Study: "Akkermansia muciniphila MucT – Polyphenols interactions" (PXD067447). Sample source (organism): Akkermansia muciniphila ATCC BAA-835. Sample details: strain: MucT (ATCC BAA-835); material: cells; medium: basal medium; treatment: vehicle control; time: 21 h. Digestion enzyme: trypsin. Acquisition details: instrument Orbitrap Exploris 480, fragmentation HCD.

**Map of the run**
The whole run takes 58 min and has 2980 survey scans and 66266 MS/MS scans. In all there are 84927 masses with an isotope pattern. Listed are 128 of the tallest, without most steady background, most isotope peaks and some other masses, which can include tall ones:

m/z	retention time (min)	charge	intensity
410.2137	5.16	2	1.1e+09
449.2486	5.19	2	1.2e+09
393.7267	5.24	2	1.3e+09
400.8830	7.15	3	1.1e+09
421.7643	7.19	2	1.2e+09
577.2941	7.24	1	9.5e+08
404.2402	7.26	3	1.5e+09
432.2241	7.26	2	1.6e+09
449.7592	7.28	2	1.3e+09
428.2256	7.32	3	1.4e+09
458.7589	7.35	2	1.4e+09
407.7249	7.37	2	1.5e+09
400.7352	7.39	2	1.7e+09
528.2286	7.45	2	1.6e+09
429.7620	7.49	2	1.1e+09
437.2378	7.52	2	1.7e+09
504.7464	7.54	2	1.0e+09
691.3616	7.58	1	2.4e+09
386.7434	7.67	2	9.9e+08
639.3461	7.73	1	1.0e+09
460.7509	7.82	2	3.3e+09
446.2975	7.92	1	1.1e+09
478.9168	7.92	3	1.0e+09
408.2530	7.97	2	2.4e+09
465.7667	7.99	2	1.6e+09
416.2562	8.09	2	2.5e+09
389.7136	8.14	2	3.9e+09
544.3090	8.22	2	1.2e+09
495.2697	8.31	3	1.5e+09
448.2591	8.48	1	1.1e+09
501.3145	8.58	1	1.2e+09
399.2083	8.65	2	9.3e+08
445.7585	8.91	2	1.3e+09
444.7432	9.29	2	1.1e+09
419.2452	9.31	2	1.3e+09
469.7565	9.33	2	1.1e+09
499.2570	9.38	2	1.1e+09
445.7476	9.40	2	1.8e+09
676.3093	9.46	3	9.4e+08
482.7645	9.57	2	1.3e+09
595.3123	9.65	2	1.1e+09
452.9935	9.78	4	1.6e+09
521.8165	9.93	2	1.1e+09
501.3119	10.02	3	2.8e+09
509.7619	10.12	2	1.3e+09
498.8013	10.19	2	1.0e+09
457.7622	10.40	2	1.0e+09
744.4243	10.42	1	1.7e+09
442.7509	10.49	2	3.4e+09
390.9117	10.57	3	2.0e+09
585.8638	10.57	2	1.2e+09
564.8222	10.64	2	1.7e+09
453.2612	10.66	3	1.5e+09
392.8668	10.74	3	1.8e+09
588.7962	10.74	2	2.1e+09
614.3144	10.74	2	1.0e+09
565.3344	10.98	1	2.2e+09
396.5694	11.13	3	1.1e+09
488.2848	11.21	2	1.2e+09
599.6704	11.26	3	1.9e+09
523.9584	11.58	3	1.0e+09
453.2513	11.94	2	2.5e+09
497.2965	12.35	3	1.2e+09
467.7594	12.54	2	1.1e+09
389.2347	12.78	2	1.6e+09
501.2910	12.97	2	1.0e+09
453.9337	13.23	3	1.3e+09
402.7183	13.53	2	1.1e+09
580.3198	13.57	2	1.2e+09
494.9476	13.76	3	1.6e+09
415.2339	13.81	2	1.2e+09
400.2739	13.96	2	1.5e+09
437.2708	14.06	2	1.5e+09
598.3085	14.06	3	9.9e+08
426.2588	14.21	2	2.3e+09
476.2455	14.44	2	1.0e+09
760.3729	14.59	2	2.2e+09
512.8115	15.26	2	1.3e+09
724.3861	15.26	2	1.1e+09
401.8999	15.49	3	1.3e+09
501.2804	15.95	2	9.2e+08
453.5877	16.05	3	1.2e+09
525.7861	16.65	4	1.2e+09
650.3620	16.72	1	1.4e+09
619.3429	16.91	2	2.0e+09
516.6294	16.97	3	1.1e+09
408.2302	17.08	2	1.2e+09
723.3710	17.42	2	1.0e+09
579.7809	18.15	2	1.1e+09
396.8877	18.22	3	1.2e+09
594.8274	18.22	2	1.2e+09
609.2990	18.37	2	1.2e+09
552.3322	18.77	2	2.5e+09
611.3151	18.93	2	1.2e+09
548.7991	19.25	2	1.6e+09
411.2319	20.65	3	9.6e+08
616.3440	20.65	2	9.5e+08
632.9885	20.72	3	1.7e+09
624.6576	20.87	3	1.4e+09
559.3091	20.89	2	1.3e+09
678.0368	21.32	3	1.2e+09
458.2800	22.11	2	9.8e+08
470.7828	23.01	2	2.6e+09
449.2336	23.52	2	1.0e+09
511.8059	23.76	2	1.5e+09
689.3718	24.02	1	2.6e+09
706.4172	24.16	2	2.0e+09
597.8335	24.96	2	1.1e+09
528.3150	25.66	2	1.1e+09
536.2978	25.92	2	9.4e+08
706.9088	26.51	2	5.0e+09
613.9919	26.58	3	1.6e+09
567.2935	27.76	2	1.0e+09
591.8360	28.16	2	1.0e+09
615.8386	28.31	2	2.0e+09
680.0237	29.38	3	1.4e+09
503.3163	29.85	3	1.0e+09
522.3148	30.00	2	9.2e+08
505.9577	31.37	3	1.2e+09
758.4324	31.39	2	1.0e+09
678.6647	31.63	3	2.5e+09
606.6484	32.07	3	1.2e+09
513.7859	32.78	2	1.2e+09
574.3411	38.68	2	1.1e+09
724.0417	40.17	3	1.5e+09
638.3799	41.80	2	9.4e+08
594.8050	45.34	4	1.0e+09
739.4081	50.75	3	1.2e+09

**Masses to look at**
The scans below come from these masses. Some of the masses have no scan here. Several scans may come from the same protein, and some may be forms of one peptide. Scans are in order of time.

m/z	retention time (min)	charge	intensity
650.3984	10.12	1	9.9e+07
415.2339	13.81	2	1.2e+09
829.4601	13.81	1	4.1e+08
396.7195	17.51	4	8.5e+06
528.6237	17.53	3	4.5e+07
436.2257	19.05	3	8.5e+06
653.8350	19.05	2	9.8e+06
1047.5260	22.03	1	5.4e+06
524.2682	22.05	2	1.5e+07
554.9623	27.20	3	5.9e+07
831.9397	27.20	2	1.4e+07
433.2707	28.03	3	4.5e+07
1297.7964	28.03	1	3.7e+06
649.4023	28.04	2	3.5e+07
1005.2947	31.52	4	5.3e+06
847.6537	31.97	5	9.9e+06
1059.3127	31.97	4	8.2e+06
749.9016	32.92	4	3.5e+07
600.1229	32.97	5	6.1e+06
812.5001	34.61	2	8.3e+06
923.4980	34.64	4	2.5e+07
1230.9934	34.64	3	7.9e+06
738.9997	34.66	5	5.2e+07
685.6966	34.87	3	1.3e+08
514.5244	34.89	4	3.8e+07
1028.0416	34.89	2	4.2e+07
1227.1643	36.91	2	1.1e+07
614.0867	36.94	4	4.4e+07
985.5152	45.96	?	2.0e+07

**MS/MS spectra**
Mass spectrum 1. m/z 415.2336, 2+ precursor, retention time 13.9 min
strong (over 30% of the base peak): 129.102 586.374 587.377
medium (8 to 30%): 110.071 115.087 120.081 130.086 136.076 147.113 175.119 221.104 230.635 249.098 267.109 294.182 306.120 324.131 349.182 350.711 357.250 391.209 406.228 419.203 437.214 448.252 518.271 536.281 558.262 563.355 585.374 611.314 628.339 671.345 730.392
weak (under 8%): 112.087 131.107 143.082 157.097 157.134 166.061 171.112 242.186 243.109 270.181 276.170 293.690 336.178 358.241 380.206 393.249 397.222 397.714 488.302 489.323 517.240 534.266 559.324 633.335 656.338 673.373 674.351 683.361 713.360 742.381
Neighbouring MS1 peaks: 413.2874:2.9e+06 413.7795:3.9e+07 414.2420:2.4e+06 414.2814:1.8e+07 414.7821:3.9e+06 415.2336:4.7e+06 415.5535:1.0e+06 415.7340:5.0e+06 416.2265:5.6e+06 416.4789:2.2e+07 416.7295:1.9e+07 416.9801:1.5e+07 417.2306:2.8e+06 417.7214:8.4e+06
Annotation: 147.113 y1 | 294.182 y2 | 393.249 y3 | 563.355 y5 | 350.711 y6++ | 267.109 b2 | 324.131 b3 | 437.214 b4 | 536.281 b5 | 683.361 b6 | 129.102 y1-H2O | 130.086 y1-NH3 | 276.170 y2-H2O | 249.098 b2-H2O | 306.120 b3-H2O | 419.203 b4-H2O | 518.271 b5-H2O | 406.228 precursor-H2O++ | 270.181 GIV internal | 110.071 H immonium | 120.081 F immonium
Interpretation: EHGIVFK (99%)
Source protein: D-3-phosphoglycerate dehydrogenase (Amuc_0705, B2UQ07)

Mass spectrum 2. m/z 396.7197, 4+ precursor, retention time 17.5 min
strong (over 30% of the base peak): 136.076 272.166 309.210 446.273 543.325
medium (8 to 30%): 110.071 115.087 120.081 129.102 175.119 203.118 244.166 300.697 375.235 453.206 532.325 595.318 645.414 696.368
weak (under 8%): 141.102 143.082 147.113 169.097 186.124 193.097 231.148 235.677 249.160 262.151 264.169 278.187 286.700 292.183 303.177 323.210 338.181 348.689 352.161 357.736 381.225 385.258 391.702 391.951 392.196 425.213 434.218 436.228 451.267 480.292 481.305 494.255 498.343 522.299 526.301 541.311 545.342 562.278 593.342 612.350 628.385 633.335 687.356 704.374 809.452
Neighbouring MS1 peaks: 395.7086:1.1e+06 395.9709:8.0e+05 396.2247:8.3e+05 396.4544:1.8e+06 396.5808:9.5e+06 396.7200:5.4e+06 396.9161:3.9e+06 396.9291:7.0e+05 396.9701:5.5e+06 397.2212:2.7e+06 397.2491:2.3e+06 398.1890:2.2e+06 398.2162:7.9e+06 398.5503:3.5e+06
Annotation: 147.113 y1 | 244.166 y2 | 381.225 y3 | 480.292 y4 | 595.318 y5 | 696.368 y6 | 348.689 y6++ | 809.452 y7 | 143.082 b2 | 612.350 b7 | 129.102 y1-H2O | 425.213 b5-NH3 | 115.087 a2 | 352.161 DVH internal | 453.206 TDVH internal | 110.071 H immonium | 136.076 Y immonium
Interpretation: AAGKNIGYLTDVHPK (99%)
Source protein: D-3-phosphoglycerate dehydrogenase (Amuc_0705, B2UQ07)
Looks chimeric with: KKQLFPAISR, charge 3, m/z 396.58; its peaks: 175.119 y1 | 262.151 y2 | 375.235 y3 | 385.258 b3 | 446.273 y4 | 498.343 b4 | 543.325 y5 | 645.414 b5

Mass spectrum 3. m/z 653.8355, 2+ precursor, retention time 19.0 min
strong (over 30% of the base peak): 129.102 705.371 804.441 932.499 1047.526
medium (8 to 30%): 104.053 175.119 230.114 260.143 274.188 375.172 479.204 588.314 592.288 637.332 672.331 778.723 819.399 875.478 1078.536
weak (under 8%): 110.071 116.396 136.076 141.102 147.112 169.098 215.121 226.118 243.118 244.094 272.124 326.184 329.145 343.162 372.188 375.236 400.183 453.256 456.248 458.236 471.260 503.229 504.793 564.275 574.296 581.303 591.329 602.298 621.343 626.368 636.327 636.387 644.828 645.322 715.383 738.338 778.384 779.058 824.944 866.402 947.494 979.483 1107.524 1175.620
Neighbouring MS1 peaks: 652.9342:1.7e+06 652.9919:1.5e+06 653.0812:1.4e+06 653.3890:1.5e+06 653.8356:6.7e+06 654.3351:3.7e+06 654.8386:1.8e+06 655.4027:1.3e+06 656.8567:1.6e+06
Annotation: 175.119 y1 | 479.204 y4 | 592.288 y5 | 705.371 y6 | 804.441 y7 | 875.478 y8 | 932.499 y9 | 1047.526 y10 | 1175.620 y11 | 588.314 y11++ | 260.143 b2 | 375.172 b3 | 503.229 b5 | 602.298 b6 | 715.383 b7 | 458.236 y9-NH3++ | 243.118 b2-NH3 | 644.828 precursor-H2O++ | 645.322 precursor-NH3++ | 244.094 DGA internal | 343.162 DGAV internal | 372.188 KDGA internal | 104.053 M immonium
Interpretation: MKDGAVLINCSR (99%)
Source protein: D-3-phosphoglycerate dehydrogenase (Amuc_0705, B2UQ07)
Looks chimeric with: TQMKFPADDVR, charge 2, m/z 654.33; its peaks: 230.114 b2 | 274.188 y2 | 672.331 y6 | 819.399 y7 | 947.494 y8 | 1078.536 y9

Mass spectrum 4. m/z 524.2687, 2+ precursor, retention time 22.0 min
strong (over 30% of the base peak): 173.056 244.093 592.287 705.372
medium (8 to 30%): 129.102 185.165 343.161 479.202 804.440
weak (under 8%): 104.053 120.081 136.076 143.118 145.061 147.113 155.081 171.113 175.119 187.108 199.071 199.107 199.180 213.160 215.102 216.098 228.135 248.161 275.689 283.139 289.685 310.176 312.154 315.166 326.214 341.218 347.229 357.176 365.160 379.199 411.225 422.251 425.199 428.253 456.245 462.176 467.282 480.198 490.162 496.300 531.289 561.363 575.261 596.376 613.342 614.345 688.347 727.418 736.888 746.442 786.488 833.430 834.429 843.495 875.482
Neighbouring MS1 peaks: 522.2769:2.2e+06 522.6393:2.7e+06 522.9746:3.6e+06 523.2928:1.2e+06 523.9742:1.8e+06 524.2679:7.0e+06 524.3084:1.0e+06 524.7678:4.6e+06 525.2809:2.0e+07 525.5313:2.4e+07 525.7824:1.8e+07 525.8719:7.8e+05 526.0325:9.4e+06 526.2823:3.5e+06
Compared with scan 3, the neutral mass is about 259.13 Da lighter. Recurring here: scan 3's y1, y4, y5, y6, y7 and y8. Shifted by that mass: scan 3's b5 to 244.093 (b3 here), b6 to 343.161 (b4 here), b7 to 456.245 (b5 here).
Annotation: 175.119 y1 | 365.160 y3 | 479.202 y4 | 592.287 y5 | 705.372 y6 | 804.440 y7 | 875.482 y8 | 173.056 b2 | 244.093 b3 | 343.161 b4 | 456.245 b5 | 462.176 y4-NH3 | 575.261 y5-NH3 | 688.347 y6-NH3 | 145.061 a2 | 216.098 a3 | 315.166 a4 | 428.253 a5 | 143.118 AV-CO internal | 171.113 AV internal | 185.165 VL-CO internal | 213.160 VL internal | 228.135 IN internal | 341.218 LIN internal
Interpretation: DGAVLINCSR (99%)
Source protein: D-3-phosphoglycerate dehydrogenase (Amuc_0705, B2UQ07)

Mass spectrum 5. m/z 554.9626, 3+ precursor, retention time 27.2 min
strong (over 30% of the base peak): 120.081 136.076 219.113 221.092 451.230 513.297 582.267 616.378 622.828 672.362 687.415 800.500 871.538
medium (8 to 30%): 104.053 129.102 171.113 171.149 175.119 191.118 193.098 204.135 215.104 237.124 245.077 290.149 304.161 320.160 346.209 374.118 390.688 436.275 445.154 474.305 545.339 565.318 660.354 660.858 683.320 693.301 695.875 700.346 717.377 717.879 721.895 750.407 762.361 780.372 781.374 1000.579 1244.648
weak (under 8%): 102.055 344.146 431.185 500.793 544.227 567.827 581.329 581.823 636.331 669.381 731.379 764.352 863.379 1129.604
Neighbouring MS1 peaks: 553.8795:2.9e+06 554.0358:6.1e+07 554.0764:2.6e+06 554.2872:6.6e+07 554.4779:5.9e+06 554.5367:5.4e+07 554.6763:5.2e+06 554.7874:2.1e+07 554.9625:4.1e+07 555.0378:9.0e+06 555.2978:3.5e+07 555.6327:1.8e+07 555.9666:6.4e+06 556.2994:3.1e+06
Annotation: 204.135 y2 | 346.209 y4 | 474.305 y5 | 545.339 y6 | 616.378 y7 | 687.415 y8 | 800.500 y9 | 871.538 y10 | 436.275 y10++ | 1000.579 y11 | 500.793 y11++ | 565.318 y12++ | 1244.648 y13 | 622.828 y13++ | 672.362 y14++ | 721.895 y15++ | 750.407 y16++ | 221.092 b2 | 320.160 b3 | 863.379 b8 | 129.102 y1-H2O | 193.098 a2 | 215.104 VD internal | 245.077 DE internal | 344.146 VDE internal | 374.118 DEE internal | 445.154 DEEA internal | 102.055 E immonium | 136.076 Y immonium
Interpretation: YGVVDEEALAAAKAAGK (99%)
Source protein: D-3-phosphoglycerate dehydrogenase (Amuc_0705, B2UQ07)
Looks chimeric with: FAAYKRPDLVTGNPTMFER, charge 4, m/z 554.04; its peaks: 175.119 y1 | 219.113 b2 | 290.149 b3 | 304.161 y2 | 451.230 y3 | 582.267 y4 | 683.320 y5 | 780.372 y6

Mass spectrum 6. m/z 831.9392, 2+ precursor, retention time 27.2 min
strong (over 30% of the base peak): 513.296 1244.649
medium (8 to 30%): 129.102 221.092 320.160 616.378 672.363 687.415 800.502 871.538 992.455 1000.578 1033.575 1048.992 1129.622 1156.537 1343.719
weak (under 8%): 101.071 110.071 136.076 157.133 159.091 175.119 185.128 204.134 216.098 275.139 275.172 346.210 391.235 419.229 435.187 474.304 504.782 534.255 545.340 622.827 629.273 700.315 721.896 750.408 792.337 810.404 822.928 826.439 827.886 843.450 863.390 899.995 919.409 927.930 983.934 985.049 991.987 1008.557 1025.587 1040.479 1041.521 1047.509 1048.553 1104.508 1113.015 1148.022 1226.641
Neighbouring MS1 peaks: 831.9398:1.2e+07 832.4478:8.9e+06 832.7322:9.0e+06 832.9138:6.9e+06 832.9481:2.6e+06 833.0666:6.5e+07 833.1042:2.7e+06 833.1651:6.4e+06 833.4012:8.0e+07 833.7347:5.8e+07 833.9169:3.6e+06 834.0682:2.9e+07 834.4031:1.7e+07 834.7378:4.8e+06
The same neutral mass as scan 5, in a different charge state and at about the same time. Recurring here: that scan's y9, y10, y11, y13, y13++, y14++, y15++ and y16++.
Annotation: 204.134 y2 | 275.172 y3 | 346.210 y4 | 474.304 y5 | 545.340 y6 | 616.378 y7 | 687.415 y8 | 800.502 y9 | 871.538 y10 | 1000.578 y11 | 1129.622 y12 | 1244.649 y13 | 622.827 y13++ | 1343.719 y14 | 672.363 y14++ | 721.896 y15++ | 750.408 y16++ | 221.092 b2 | 320.160 b3 | 419.229 b4 | 534.255 b5 | 792.337 b7 | 1047.509 b10 | 129.102 y1-H2O | 1226.641 y13-H2O | 391.235 a4 | 822.928 precursor-H2O++ | 157.133 AL-CO internal | 185.128 AL internal | 136.076 Y immonium
Interpretation: YGVVDEEALAAAKAAGK (99%)
Source protein: D-3-phosphoglycerate dehydrogenase (Amuc_0705, B2UQ07)

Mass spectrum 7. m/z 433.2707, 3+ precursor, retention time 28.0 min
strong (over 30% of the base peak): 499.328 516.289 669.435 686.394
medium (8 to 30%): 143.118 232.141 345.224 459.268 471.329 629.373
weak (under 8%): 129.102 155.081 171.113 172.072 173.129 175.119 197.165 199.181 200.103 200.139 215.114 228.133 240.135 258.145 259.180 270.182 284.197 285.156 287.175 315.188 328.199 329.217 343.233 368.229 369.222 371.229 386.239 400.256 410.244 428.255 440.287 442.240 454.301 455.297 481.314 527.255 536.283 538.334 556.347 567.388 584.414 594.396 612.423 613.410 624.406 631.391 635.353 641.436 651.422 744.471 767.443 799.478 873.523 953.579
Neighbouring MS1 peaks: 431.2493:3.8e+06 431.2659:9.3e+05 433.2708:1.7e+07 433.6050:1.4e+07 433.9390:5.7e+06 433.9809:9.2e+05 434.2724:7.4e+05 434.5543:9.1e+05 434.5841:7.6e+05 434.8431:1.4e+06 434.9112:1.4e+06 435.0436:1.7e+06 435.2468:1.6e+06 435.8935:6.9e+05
Annotation: 175.119 y1 | 232.141 y2 | 345.224 y3 | 459.268 y4 | 516.289 y5 | 629.373 y6 | 315.188 y6++ | 686.394 y7 | 799.478 y8 | 329.217 b3 | 386.239 b4 | 499.328 b5 | 669.435 b7 | 953.579 b10 | 215.114 y2-NH3 | 328.199 y3-NH3 | 442.240 y4-NH3 | 368.229 b4-H2O | 481.314 b5-H2O | 594.396 b6-H2O | 651.422 b7-H2O | 471.329 a5 | 641.436 a7 | 143.118 GI-CO internal | 171.113 GI internal | 172.072 GN internal | 200.139 NI-CO internal | 228.133 NI internal | 240.135 TVG-H2O internal | 258.145 TVG internal | 270.182 VGI internal | 284.197 GII internal | 285.156 LGN internal | 371.229 TVGI internal
Interpretation: KTVGIIGLGNIGR (99%)
Source protein: D-3-phosphoglycerate dehydrogenase (Amuc_0705, B2UQ07)

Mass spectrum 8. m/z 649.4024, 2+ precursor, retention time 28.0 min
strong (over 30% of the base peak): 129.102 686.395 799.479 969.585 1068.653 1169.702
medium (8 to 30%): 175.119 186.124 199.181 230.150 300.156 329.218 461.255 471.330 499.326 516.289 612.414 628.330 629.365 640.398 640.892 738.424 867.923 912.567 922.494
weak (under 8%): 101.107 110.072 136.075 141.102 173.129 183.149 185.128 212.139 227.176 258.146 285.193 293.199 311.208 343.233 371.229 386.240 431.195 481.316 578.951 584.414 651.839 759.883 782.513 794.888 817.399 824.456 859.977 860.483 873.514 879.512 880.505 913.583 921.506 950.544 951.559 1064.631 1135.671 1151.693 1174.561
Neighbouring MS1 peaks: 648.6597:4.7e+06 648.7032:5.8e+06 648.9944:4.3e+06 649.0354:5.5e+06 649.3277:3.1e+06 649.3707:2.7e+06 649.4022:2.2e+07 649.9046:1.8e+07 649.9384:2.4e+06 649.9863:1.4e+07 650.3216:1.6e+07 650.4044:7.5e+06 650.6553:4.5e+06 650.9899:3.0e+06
Same neutral mass as scan 7, at another charge and at about the same time. Recurring here: that scan's b3, b4, b5, y1, y5, y7 and y8.
Annotation: 175.119 y1 | 516.289 y5 | 686.395 y7 | 799.479 y8 | 912.567 y9 | 969.585 y10 | 1068.653 y11 | 1169.702 y12 | 230.150 b2 | 329.218 b3 | 386.240 b4 | 499.326 b5 | 612.414 b6 | 782.513 b8 | 1151.693 y12-H2O | 212.139 b2-H2O | 311.208 b3-H2O | 481.316 b5-H2O | 101.107 a1 | 471.330 a5 | 584.414 a6 | 640.398 precursor-H2O++ | 640.892 precursor-NH3++ | 199.181 II-CO internal | 227.176 II internal | 258.146 TVG internal | 371.229 TVGI internal
Interpretation: KTVGIIGLGNIGR (99%)
Source protein: D-3-phosphoglycerate dehydrogenase (Amuc_0705, B2UQ07)

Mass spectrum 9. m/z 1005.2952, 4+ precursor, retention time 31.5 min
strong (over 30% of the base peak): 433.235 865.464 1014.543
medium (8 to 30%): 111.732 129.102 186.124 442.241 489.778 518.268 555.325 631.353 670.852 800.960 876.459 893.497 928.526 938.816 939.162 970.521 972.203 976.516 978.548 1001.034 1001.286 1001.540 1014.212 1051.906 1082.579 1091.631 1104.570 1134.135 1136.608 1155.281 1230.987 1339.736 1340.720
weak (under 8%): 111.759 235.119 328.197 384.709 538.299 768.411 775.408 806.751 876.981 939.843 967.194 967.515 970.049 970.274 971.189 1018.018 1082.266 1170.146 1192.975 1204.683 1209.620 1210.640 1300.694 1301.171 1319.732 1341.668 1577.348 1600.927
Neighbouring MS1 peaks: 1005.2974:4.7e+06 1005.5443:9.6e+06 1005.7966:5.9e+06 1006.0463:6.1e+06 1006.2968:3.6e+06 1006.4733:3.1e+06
Annotation: 518.268 y5 | 631.353 y6 | 768.411 y7 | 384.709 y7++ | 865.464 y8 | 433.235 y8++ | 978.548 y9 | 489.778 y9++ | 1091.631 y10 | 1319.732 y12 | 1600.927 y15 | 800.960 y15++ | 928.526 y18++ | 1134.135 y22++ | 1339.736 y26++ | 893.497 y26+++ | 972.203 y28+++ | 1155.281 y33+++ | 1192.975 y34+++ | 1230.987 y35+++ | 328.197 b4 | 442.241 b5 | 555.325 b6 | 775.408 b8 | 1104.570 b11 | 670.852 b13++ | 876.459 b17++ | 1018.018 b20++ | 1209.620 b24++ | 806.751 b24+++ | 938.816 b28+++ | 976.516 b29+++ | 1014.212 b30+++ | 1577.348 b31++ | 1051.906 b31+++ | 538.299 b6-NH3 | 1001.034 precursor-NH3++++ | 186.124 GK internal | 235.119 HP internal | 1001.286 precursor-NH3++++ iso1 | 1001.540 precursor-NH3++++ iso2 | 1014.543 b30+++ iso1
Interpretation: AAGKNIGYLTDVHPKDAPGEKPSAPIADLILPHLGANTR (99%)
Source protein: D-3-phosphoglycerate dehydrogenase (Amuc_0705, B2UQ07)

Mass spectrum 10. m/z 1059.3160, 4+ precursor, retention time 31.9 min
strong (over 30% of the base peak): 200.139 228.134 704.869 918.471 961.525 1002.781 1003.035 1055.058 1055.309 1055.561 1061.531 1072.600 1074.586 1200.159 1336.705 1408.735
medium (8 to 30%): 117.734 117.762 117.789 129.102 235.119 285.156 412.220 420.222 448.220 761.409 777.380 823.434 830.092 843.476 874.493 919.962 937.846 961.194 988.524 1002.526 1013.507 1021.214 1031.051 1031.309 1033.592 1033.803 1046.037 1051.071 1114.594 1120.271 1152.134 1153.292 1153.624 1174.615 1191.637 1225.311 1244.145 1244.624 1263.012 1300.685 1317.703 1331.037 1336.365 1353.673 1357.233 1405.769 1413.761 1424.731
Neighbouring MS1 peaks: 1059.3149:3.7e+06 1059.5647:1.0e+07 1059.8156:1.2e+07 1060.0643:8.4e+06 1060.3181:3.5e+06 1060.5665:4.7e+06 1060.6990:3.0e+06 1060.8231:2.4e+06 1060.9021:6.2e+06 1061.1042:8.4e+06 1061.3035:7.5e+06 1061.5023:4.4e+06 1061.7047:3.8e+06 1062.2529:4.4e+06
Annotation: 1061.531 y10 | 1174.615 y11 | 1408.735 y13 | 704.869 y13++ | 761.409 y14++ | 874.493 y16++ | 1072.600 y20++ | 1200.159 y23++ | 1405.769 y27++ | 961.194 y28+++ | 1074.586 y31+++ | 1120.271 y32+++ | 1153.292 y33+++ | 1191.637 y34+++ | 1225.311 y35+++ | 1263.012 y36+++ | 1336.365 y38+++ | 1002.526 y38++++ | 228.134 b2 | 285.156 b3 | 448.220 b4 | 777.380 b7 | 1013.507 b9 | 1353.673 b12 | 1424.731 b13 | 918.471 b17++ | 1046.037 b20++ | 1244.145 b24++ | 1300.685 b25++ | 1357.233 b26++ | 1413.761 b27++ | 129.102 y1-H2O | 200.139 a2 | 420.222 a4 | 1055.058 precursor-NH3++++ | 235.119 HP internal | 412.220 PKDA internal | 961.525 y28+++ iso1 | 1002.781 y38++++ iso1 | 1003.035 y38++++ iso2 | 1055.309 precursor-NH3++++ iso1 | 1055.561 precursor-NH3++++ iso2 | 1153.624 y33+++ iso1 | 1336.705 y38+++ iso1
Interpretation: NIGYLTDVHPKDAPGEKPSAPIADLILPHLGANTREANTK (90%)
Source protein: D-3-phosphoglycerate dehydrogenase (Amuc_0705, B2UQ07)

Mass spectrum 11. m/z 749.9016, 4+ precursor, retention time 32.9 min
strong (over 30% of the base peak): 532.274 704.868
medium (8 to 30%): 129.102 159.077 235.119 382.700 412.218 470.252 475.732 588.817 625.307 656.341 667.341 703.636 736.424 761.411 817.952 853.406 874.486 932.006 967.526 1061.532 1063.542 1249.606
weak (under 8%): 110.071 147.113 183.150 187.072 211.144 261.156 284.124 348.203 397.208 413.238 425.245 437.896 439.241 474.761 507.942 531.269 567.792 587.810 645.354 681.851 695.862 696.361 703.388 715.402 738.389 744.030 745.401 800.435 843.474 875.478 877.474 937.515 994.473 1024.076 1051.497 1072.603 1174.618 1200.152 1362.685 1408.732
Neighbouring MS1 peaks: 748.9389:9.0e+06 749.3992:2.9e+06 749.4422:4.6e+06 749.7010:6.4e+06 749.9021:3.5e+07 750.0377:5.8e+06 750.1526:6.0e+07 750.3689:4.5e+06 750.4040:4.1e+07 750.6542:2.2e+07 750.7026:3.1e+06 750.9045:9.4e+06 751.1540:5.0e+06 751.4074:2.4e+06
Against scan 10, the neutral mass is about 1237.66 Da lighter. Shared peaks include scan 10's y10, y11, y13, y13++, y14++, y16++, y20++ and y23++. Moved by the same mass, divided by the ion's charge: that scan's b13 to 187.072 (b2 here), b24++ to 625.307 (b13++ here), b25++ to 681.851 (b14++ here), b26++ to 738.389 (b15++ here).
Annotation: 147.113 y1 | 1061.532 y10 | 531.269 y10++ | 1174.618 y11 | 587.810 y11++ | 656.341 y12++ | 437.896 y12+++ | 1408.732 y13 | 704.868 y13++ | 470.252 y13+++ | 761.411 y14++ | 507.942 y14+++ | 817.952 y15++ | 874.486 y16++ | 932.006 y17++ | 967.526 y18++ | 645.354 y18+++ | 1024.076 y19++ | 1072.603 y20++ | 715.402 y20+++ | 1200.152 y23++ | 800.435 y23+++ | 937.515 y27+++ | 703.388 y27++++ | 187.072 b2 | 284.124 b3 | 853.406 b9 | 475.732 b10++ | 1063.542 b11 | 532.274 b11++ | 567.792 b12++ | 1249.606 b13 | 625.307 b13++ | 1362.685 b14 | 681.851 b14++ | 738.389 b15++ | 129.102 y1-H2O | 695.862 y13-H2O++ | 696.361 y13-NH3++ | 159.077 a2 | 745.401 precursor-H2O++++ | 183.150 PI-CO internal | 211.144 PI internal | 235.119 PH internal | 348.203 LPH internal | 397.208 PIAD internal | 412.218 PGEK internal | 413.238 IADL internal | 110.071 H immonium | 703.636 y27++++ iso1
Interpretation: DAPGEKPSAPIADLILPHLGANTREANTK (99%)
Source protein: D-3-phosphoglycerate dehydrogenase (Amuc_0705, B2UQ07)

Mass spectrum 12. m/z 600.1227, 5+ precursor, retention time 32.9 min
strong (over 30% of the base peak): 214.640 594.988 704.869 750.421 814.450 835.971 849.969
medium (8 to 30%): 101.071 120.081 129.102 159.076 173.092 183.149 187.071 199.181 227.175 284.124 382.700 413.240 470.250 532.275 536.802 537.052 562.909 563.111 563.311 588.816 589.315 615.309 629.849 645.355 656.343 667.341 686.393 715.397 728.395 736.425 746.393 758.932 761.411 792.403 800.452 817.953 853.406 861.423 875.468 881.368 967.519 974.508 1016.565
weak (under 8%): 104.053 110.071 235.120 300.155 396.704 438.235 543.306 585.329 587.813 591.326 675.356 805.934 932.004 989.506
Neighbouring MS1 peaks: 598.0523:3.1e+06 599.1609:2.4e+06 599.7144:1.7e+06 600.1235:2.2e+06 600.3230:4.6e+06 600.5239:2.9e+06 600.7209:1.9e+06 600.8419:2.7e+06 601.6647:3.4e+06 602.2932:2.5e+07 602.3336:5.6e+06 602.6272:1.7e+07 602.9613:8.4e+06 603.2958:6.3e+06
Same neutral mass as scan 11, at another charge and at about the same time. Recurring here: that scan's y13++, y13+++, y14++, y15++, y17++, y18++, y18+++ and y20+++.
Annotation: 587.813 y11++ | 656.343 y12++ | 704.869 y13++ | 470.250 y13+++ | 761.411 y14++ | 817.953 y15++ | 932.004 y17++ | 967.519 y18++ | 645.355 y18+++ | 715.397 y20+++ | 562.909 y27^5 | 187.071 b2 | 284.124 b3 | 853.406 b9 | 532.275 b11++ | 129.102 y1-H2O | 173.092 y3-NH3++ | 159.076 a2 | 300.155 IAD internal | 413.240 IADL internal | 110.071 H immonium | 563.111 y27^5 iso1 | 563.311 y27^5 iso2
Interpretation: DAPGEKPSAPIADLILPHLGANTREANTK (90%)
Source protein: D-3-phosphoglycerate dehydrogenase (Amuc_0705, B2UQ07)

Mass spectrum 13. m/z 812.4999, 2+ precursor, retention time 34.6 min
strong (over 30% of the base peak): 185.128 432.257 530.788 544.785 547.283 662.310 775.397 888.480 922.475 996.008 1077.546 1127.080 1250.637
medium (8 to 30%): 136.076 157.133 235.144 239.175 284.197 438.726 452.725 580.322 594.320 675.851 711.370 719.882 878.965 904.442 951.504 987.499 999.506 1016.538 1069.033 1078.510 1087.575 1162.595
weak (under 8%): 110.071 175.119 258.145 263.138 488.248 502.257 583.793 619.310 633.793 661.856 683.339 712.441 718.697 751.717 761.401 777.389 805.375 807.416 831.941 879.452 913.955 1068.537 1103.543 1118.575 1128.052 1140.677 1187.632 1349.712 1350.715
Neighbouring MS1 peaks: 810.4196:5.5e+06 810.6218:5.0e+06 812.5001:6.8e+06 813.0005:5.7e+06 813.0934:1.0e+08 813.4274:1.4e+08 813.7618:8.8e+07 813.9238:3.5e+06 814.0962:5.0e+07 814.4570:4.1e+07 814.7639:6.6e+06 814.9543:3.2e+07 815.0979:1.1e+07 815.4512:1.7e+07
Annotation: 1140.677 y11 | 712.441 y14++ | 258.145 b3
Interpretation: TVGIIGLGNIGRNLVK (25%); or anything else (75%)
Source protein: D-3-phosphoglycerate dehydrogenase (Amuc_0705, B2UQ07), if the peptide is right
Looks chimeric with: LAVYFSNRHVYAQIIDDTVGR, charge 3, m/z 813.09; its peaks: 175.119 y1 | 185.128 b2 | 284.197 b3 | 432.257 y4 | 547.283 y5 | 662.310 y6 | 775.397 y7 | 888.480 y8 | 951.504 b8 | 1016.538 y9 | 1087.575 y10 | 1187.632 b10 | 1250.637 y11 | 1349.712 y12

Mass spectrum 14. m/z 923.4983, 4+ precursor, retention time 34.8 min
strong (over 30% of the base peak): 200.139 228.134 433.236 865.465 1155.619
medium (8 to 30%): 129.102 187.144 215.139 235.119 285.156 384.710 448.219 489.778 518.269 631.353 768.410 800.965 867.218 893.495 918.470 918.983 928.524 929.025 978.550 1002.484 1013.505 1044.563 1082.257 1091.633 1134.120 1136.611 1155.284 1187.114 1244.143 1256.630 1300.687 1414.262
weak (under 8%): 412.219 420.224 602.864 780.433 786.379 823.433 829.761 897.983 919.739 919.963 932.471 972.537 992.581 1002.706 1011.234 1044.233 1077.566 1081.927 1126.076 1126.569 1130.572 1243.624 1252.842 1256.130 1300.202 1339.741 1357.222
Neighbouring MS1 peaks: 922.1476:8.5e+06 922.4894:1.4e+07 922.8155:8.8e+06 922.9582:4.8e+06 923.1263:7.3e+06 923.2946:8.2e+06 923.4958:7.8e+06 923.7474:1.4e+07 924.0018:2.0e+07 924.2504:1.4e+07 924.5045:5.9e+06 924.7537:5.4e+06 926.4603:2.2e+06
Relative to scan 9, this peptide measures about 327.19 Da lighter. Recurring here: scan 9's y9++, y10, y15++, y18++, y22++, y26++, y26+++ and y33+++. Moved by the same mass, divided by the ion's charge: that scan's b6 to 228.134 (b2 here), b8 to 448.219 (b4 here), b28+++ to 829.761 (b24+++ here).
Annotation: 518.269 y5 | 631.353 y6 | 768.410 y7 | 384.710 y7++ | 865.465 y8 | 433.236 y8++ | 978.550 y9 | 489.778 y9++ | 1091.633 y10 | 602.864 y11++ | 800.965 y15++ | 928.524 y18++ | 992.581 y19++ | 1134.120 y22++ | 1339.741 y26++ | 893.495 y26+++ | 1044.233 y30+++ | 1081.927 y31+++ | 1155.284 y33+++ | 228.134 b2 | 285.156 b3 | 448.219 b4 | 1013.505 b9 | 918.470 b17++ | 1244.143 b24++ | 829.761 b24+++ | 1300.687 b25++ | 1357.222 b26++ | 200.139 a2 | 420.224 a4 | 187.144 LT-CO internal | 215.139 LT internal | 235.119 HP internal | 412.219 PKDA internal | 929.025 y18++ iso1 | 1044.563 y30+++ iso1 | 1082.257 y31+++ iso1 | 1155.619 y33+++ iso1
Interpretation: NIGYLTDVHPKDAPGEKPSAPIADLILPHLGANTR (99%)
Source protein: D-3-phosphoglycerate dehydrogenase (Amuc_0705, B2UQ07)

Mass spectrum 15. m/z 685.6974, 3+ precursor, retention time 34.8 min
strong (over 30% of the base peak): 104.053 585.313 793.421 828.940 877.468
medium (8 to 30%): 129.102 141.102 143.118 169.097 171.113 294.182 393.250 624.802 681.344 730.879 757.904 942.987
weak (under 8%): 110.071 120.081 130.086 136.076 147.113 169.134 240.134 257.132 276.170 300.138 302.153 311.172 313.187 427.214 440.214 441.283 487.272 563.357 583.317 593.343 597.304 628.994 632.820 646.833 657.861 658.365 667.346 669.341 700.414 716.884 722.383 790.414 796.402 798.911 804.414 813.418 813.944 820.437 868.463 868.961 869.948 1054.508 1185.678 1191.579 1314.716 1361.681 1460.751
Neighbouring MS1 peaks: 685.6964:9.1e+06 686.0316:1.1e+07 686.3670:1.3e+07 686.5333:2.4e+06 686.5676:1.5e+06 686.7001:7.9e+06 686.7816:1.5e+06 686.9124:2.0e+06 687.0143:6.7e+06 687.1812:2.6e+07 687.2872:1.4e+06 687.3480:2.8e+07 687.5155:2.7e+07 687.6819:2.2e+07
Compared with scan 1, the neutral mass is about 1225.62 Da heavier. Shared peaks include scan 1's y1, y2, y3 and y5.
Annotation: 147.113 y1 | 294.182 y2 | 393.250 y3 | 563.357 y5 | 700.414 y6 | 1185.678 y10 | 593.343 y10++ | 1314.716 y11 | 657.861 y11++ | 722.383 y12++ | 757.904 y13++ | 793.421 y14++ | 828.940 y15++ | 877.468 y16++ | 585.313 y16+++ | 942.987 y17++ | 628.994 y17+++ | 171.113 b2 | 302.153 b3 | 129.102 y1-H2O | 130.086 y1-NH3 | 276.170 y2-H2O | 868.463 y16-H2O++ | 868.961 y16-NH3++ | 143.118 a2 | 141.102 PA-CO internal | 169.097 PA internal | 240.134 PAA internal | 300.138 MPA internal | 311.172 PAAA internal | 440.214 PAAAE internal | 104.053 M immonium | 110.071 H immonium | 120.081 F immonium | 658.365 y11++ iso1
Interpretation: GLMPAAAEESLREHGIVFK (99%)
Source protein: D-3-phosphoglycerate dehydrogenase (Amuc_0705, B2UQ07)

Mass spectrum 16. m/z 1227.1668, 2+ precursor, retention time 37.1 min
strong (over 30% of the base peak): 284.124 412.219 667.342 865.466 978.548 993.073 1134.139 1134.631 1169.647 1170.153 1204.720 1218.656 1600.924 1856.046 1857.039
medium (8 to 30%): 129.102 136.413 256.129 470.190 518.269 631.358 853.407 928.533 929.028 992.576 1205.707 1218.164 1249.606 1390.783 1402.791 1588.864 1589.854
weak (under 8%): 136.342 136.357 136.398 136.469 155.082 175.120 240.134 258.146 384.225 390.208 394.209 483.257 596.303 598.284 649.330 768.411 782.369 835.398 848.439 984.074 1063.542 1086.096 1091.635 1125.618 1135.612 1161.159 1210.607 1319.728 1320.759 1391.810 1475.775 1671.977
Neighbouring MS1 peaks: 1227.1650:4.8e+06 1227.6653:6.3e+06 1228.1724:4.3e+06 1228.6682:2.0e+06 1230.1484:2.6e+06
Relative to scan 11, the neutral mass is about 543.26 Da lighter. Recurring here: that scan's b3, b9, b11 and b13. Shifted by that mass, divided by the ion's charge: that scan's y10 to 518.269 (y5 here), y11 to 631.358 (y6 here), y13 to 865.466 (y8 here), y23++ to 928.533 (y18++ here).
Annotation: 175.120 y1 | 390.208 y3 | 518.269 y5 | 631.358 y6 | 768.411 y7 | 865.466 y8 | 978.548 y9 | 1091.635 y10 | 1204.720 y11 | 1390.783 y13 | 1600.924 y15 | 1671.977 y16 | 1856.046 y18 | 928.533 y18++ | 992.576 y19++ | 1134.139 y22++ | 1169.647 y23++ | 284.124 b3 | 470.190 b5 | 598.284 b6 | 782.369 b8 | 853.407 b9 | 1063.542 b11 | 1249.606 b13 | 1475.775 b15 | 1588.864 b16 | 848.439 y8-NH3 | 1125.618 y22-NH3++ | 835.398 b9-H2O | 256.129 a3 | 1218.164 precursor-H2O++ | 1218.656 precursor-NH3++ | 155.082 PG internal | 240.134 EK-H2O internal | 258.146 EK internal | 384.225 KPSA internal | 412.219 PGEK internal | 596.303 PGEKPS internal | 929.028 y18++ iso1 | 993.073 y19++ iso1 | 1134.631 y22++ iso1 | 1170.153 y23++ iso1 | 1589.854 b16 iso1 | 1857.039 y18 iso1
Interpretation: DAPGEKPSAPIADLILPHLGANTR (99%)
Source protein: D-3-phosphoglycerate dehydrogenase (Amuc_0705, B2UQ07)

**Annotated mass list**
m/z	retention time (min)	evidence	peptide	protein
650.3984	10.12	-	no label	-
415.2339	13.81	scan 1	EHGIVFK	D-3-phosphoglycerate dehydrogenase (B2UQ07)
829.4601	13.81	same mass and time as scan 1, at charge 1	EHGIVFK	D-3-phosphoglycerate dehydrogenase (B2UQ07)
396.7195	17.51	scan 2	AAGKNIGYLTDVHPK	D-3-phosphoglycerate dehydrogenase (B2UQ07)
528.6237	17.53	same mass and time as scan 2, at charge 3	AAGKNIGYLTDVHPK	D-3-phosphoglycerate dehydrogenase (B2UQ07)
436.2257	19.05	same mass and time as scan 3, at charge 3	MKDGAVLINCSR	D-3-phosphoglycerate dehydrogenase (B2UQ07)
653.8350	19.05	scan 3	MKDGAVLINCSR	D-3-phosphoglycerate dehydrogenase (B2UQ07)
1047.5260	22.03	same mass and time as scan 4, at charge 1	DGAVLINCSR	D-3-phosphoglycerate dehydrogenase (B2UQ07)
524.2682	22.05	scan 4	DGAVLINCSR	D-3-phosphoglycerate dehydrogenase (B2UQ07)
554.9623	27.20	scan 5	YGVVDEEALAAAKAAGK	D-3-phosphoglycerate dehydrogenase (B2UQ07)
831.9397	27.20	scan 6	YGVVDEEALAAAKAAGK	D-3-phosphoglycerate dehydrogenase (B2UQ07)
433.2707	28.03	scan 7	KTVGIIGLGNIGR	D-3-phosphoglycerate dehydrogenase (B2UQ07)
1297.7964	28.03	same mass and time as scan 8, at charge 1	KTVGIIGLGNIGR	D-3-phosphoglycerate dehydrogenase (B2UQ07)
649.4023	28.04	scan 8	KTVGIIGLGNIGR	D-3-phosphoglycerate dehydrogenase (B2UQ07)
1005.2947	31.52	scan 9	AAGKNIGYLTDVHPKDAPGEKPSAPIADLILPHLGANTR	D-3-phosphoglycerate dehydrogenase (B2UQ07)
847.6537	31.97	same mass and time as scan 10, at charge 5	NIGYLTDVHPKDAPGEKPSAPIADLILPHLGANTREANTK	D-3-phosphoglycerate dehydrogenase (B2UQ07)
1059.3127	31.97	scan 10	NIGYLTDVHPKDAPGEKPSAPIADLILPHLGANTREANTK	D-3-phosphoglycerate dehydrogenase (B2UQ07)
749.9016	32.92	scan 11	DAPGEKPSAPIADLILPHLGANTREANTK	D-3-phosphoglycerate dehydrogenase (B2UQ07)
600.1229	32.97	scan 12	DAPGEKPSAPIADLILPHLGANTREANTK	D-3-phosphoglycerate dehydrogenase (B2UQ07)
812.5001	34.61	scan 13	TVGIIGLGNIGRNLVK (only a guess)	D-3-phosphoglycerate dehydrogenase (B2UQ07), if the peptide is right
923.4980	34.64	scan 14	NIGYLTDVHPKDAPGEKPSAPIADLILPHLGANTR	D-3-phosphoglycerate dehydrogenase (B2UQ07)
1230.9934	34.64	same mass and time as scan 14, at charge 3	NIGYLTDVHPKDAPGEKPSAPIADLILPHLGANTR	D-3-phosphoglycerate dehydrogenase (B2UQ07)
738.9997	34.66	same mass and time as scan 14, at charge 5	NIGYLTDVHPKDAPGEKPSAPIADLILPHLGANTR	D-3-phosphoglycerate dehydrogenase (B2UQ07)
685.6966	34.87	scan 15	GLMPAAAEESLREHGIVFK	D-3-phosphoglycerate dehydrogenase (B2UQ07)
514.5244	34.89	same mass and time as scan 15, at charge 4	GLMPAAAEESLREHGIVFK	D-3-phosphoglycerate dehydrogenase (B2UQ07)
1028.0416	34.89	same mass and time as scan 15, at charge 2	GLMPAAAEESLREHGIVFK	D-3-phosphoglycerate dehydrogenase (B2UQ07)
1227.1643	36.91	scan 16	DAPGEKPSAPIADLILPHLGANTR	D-3-phosphoglycerate dehydrogenase (B2UQ07)
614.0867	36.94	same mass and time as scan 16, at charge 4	DAPGEKPSAPIADLILPHLGANTR	D-3-phosphoglycerate dehydrogenase (B2UQ07)
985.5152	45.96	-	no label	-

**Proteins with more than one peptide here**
- Scans 1, 2, 3, 4, 5, 6, 7, 8, 9, 10, 11, 12, 14, 15 and 16: 12 peptides of D-3-phosphoglycerate dehydrogenase (Amuc_0705, B2UQ07). These scans cover residues 140-152, 219-287 and 374-392 of its 523 residues. Scan 13 may belong here too.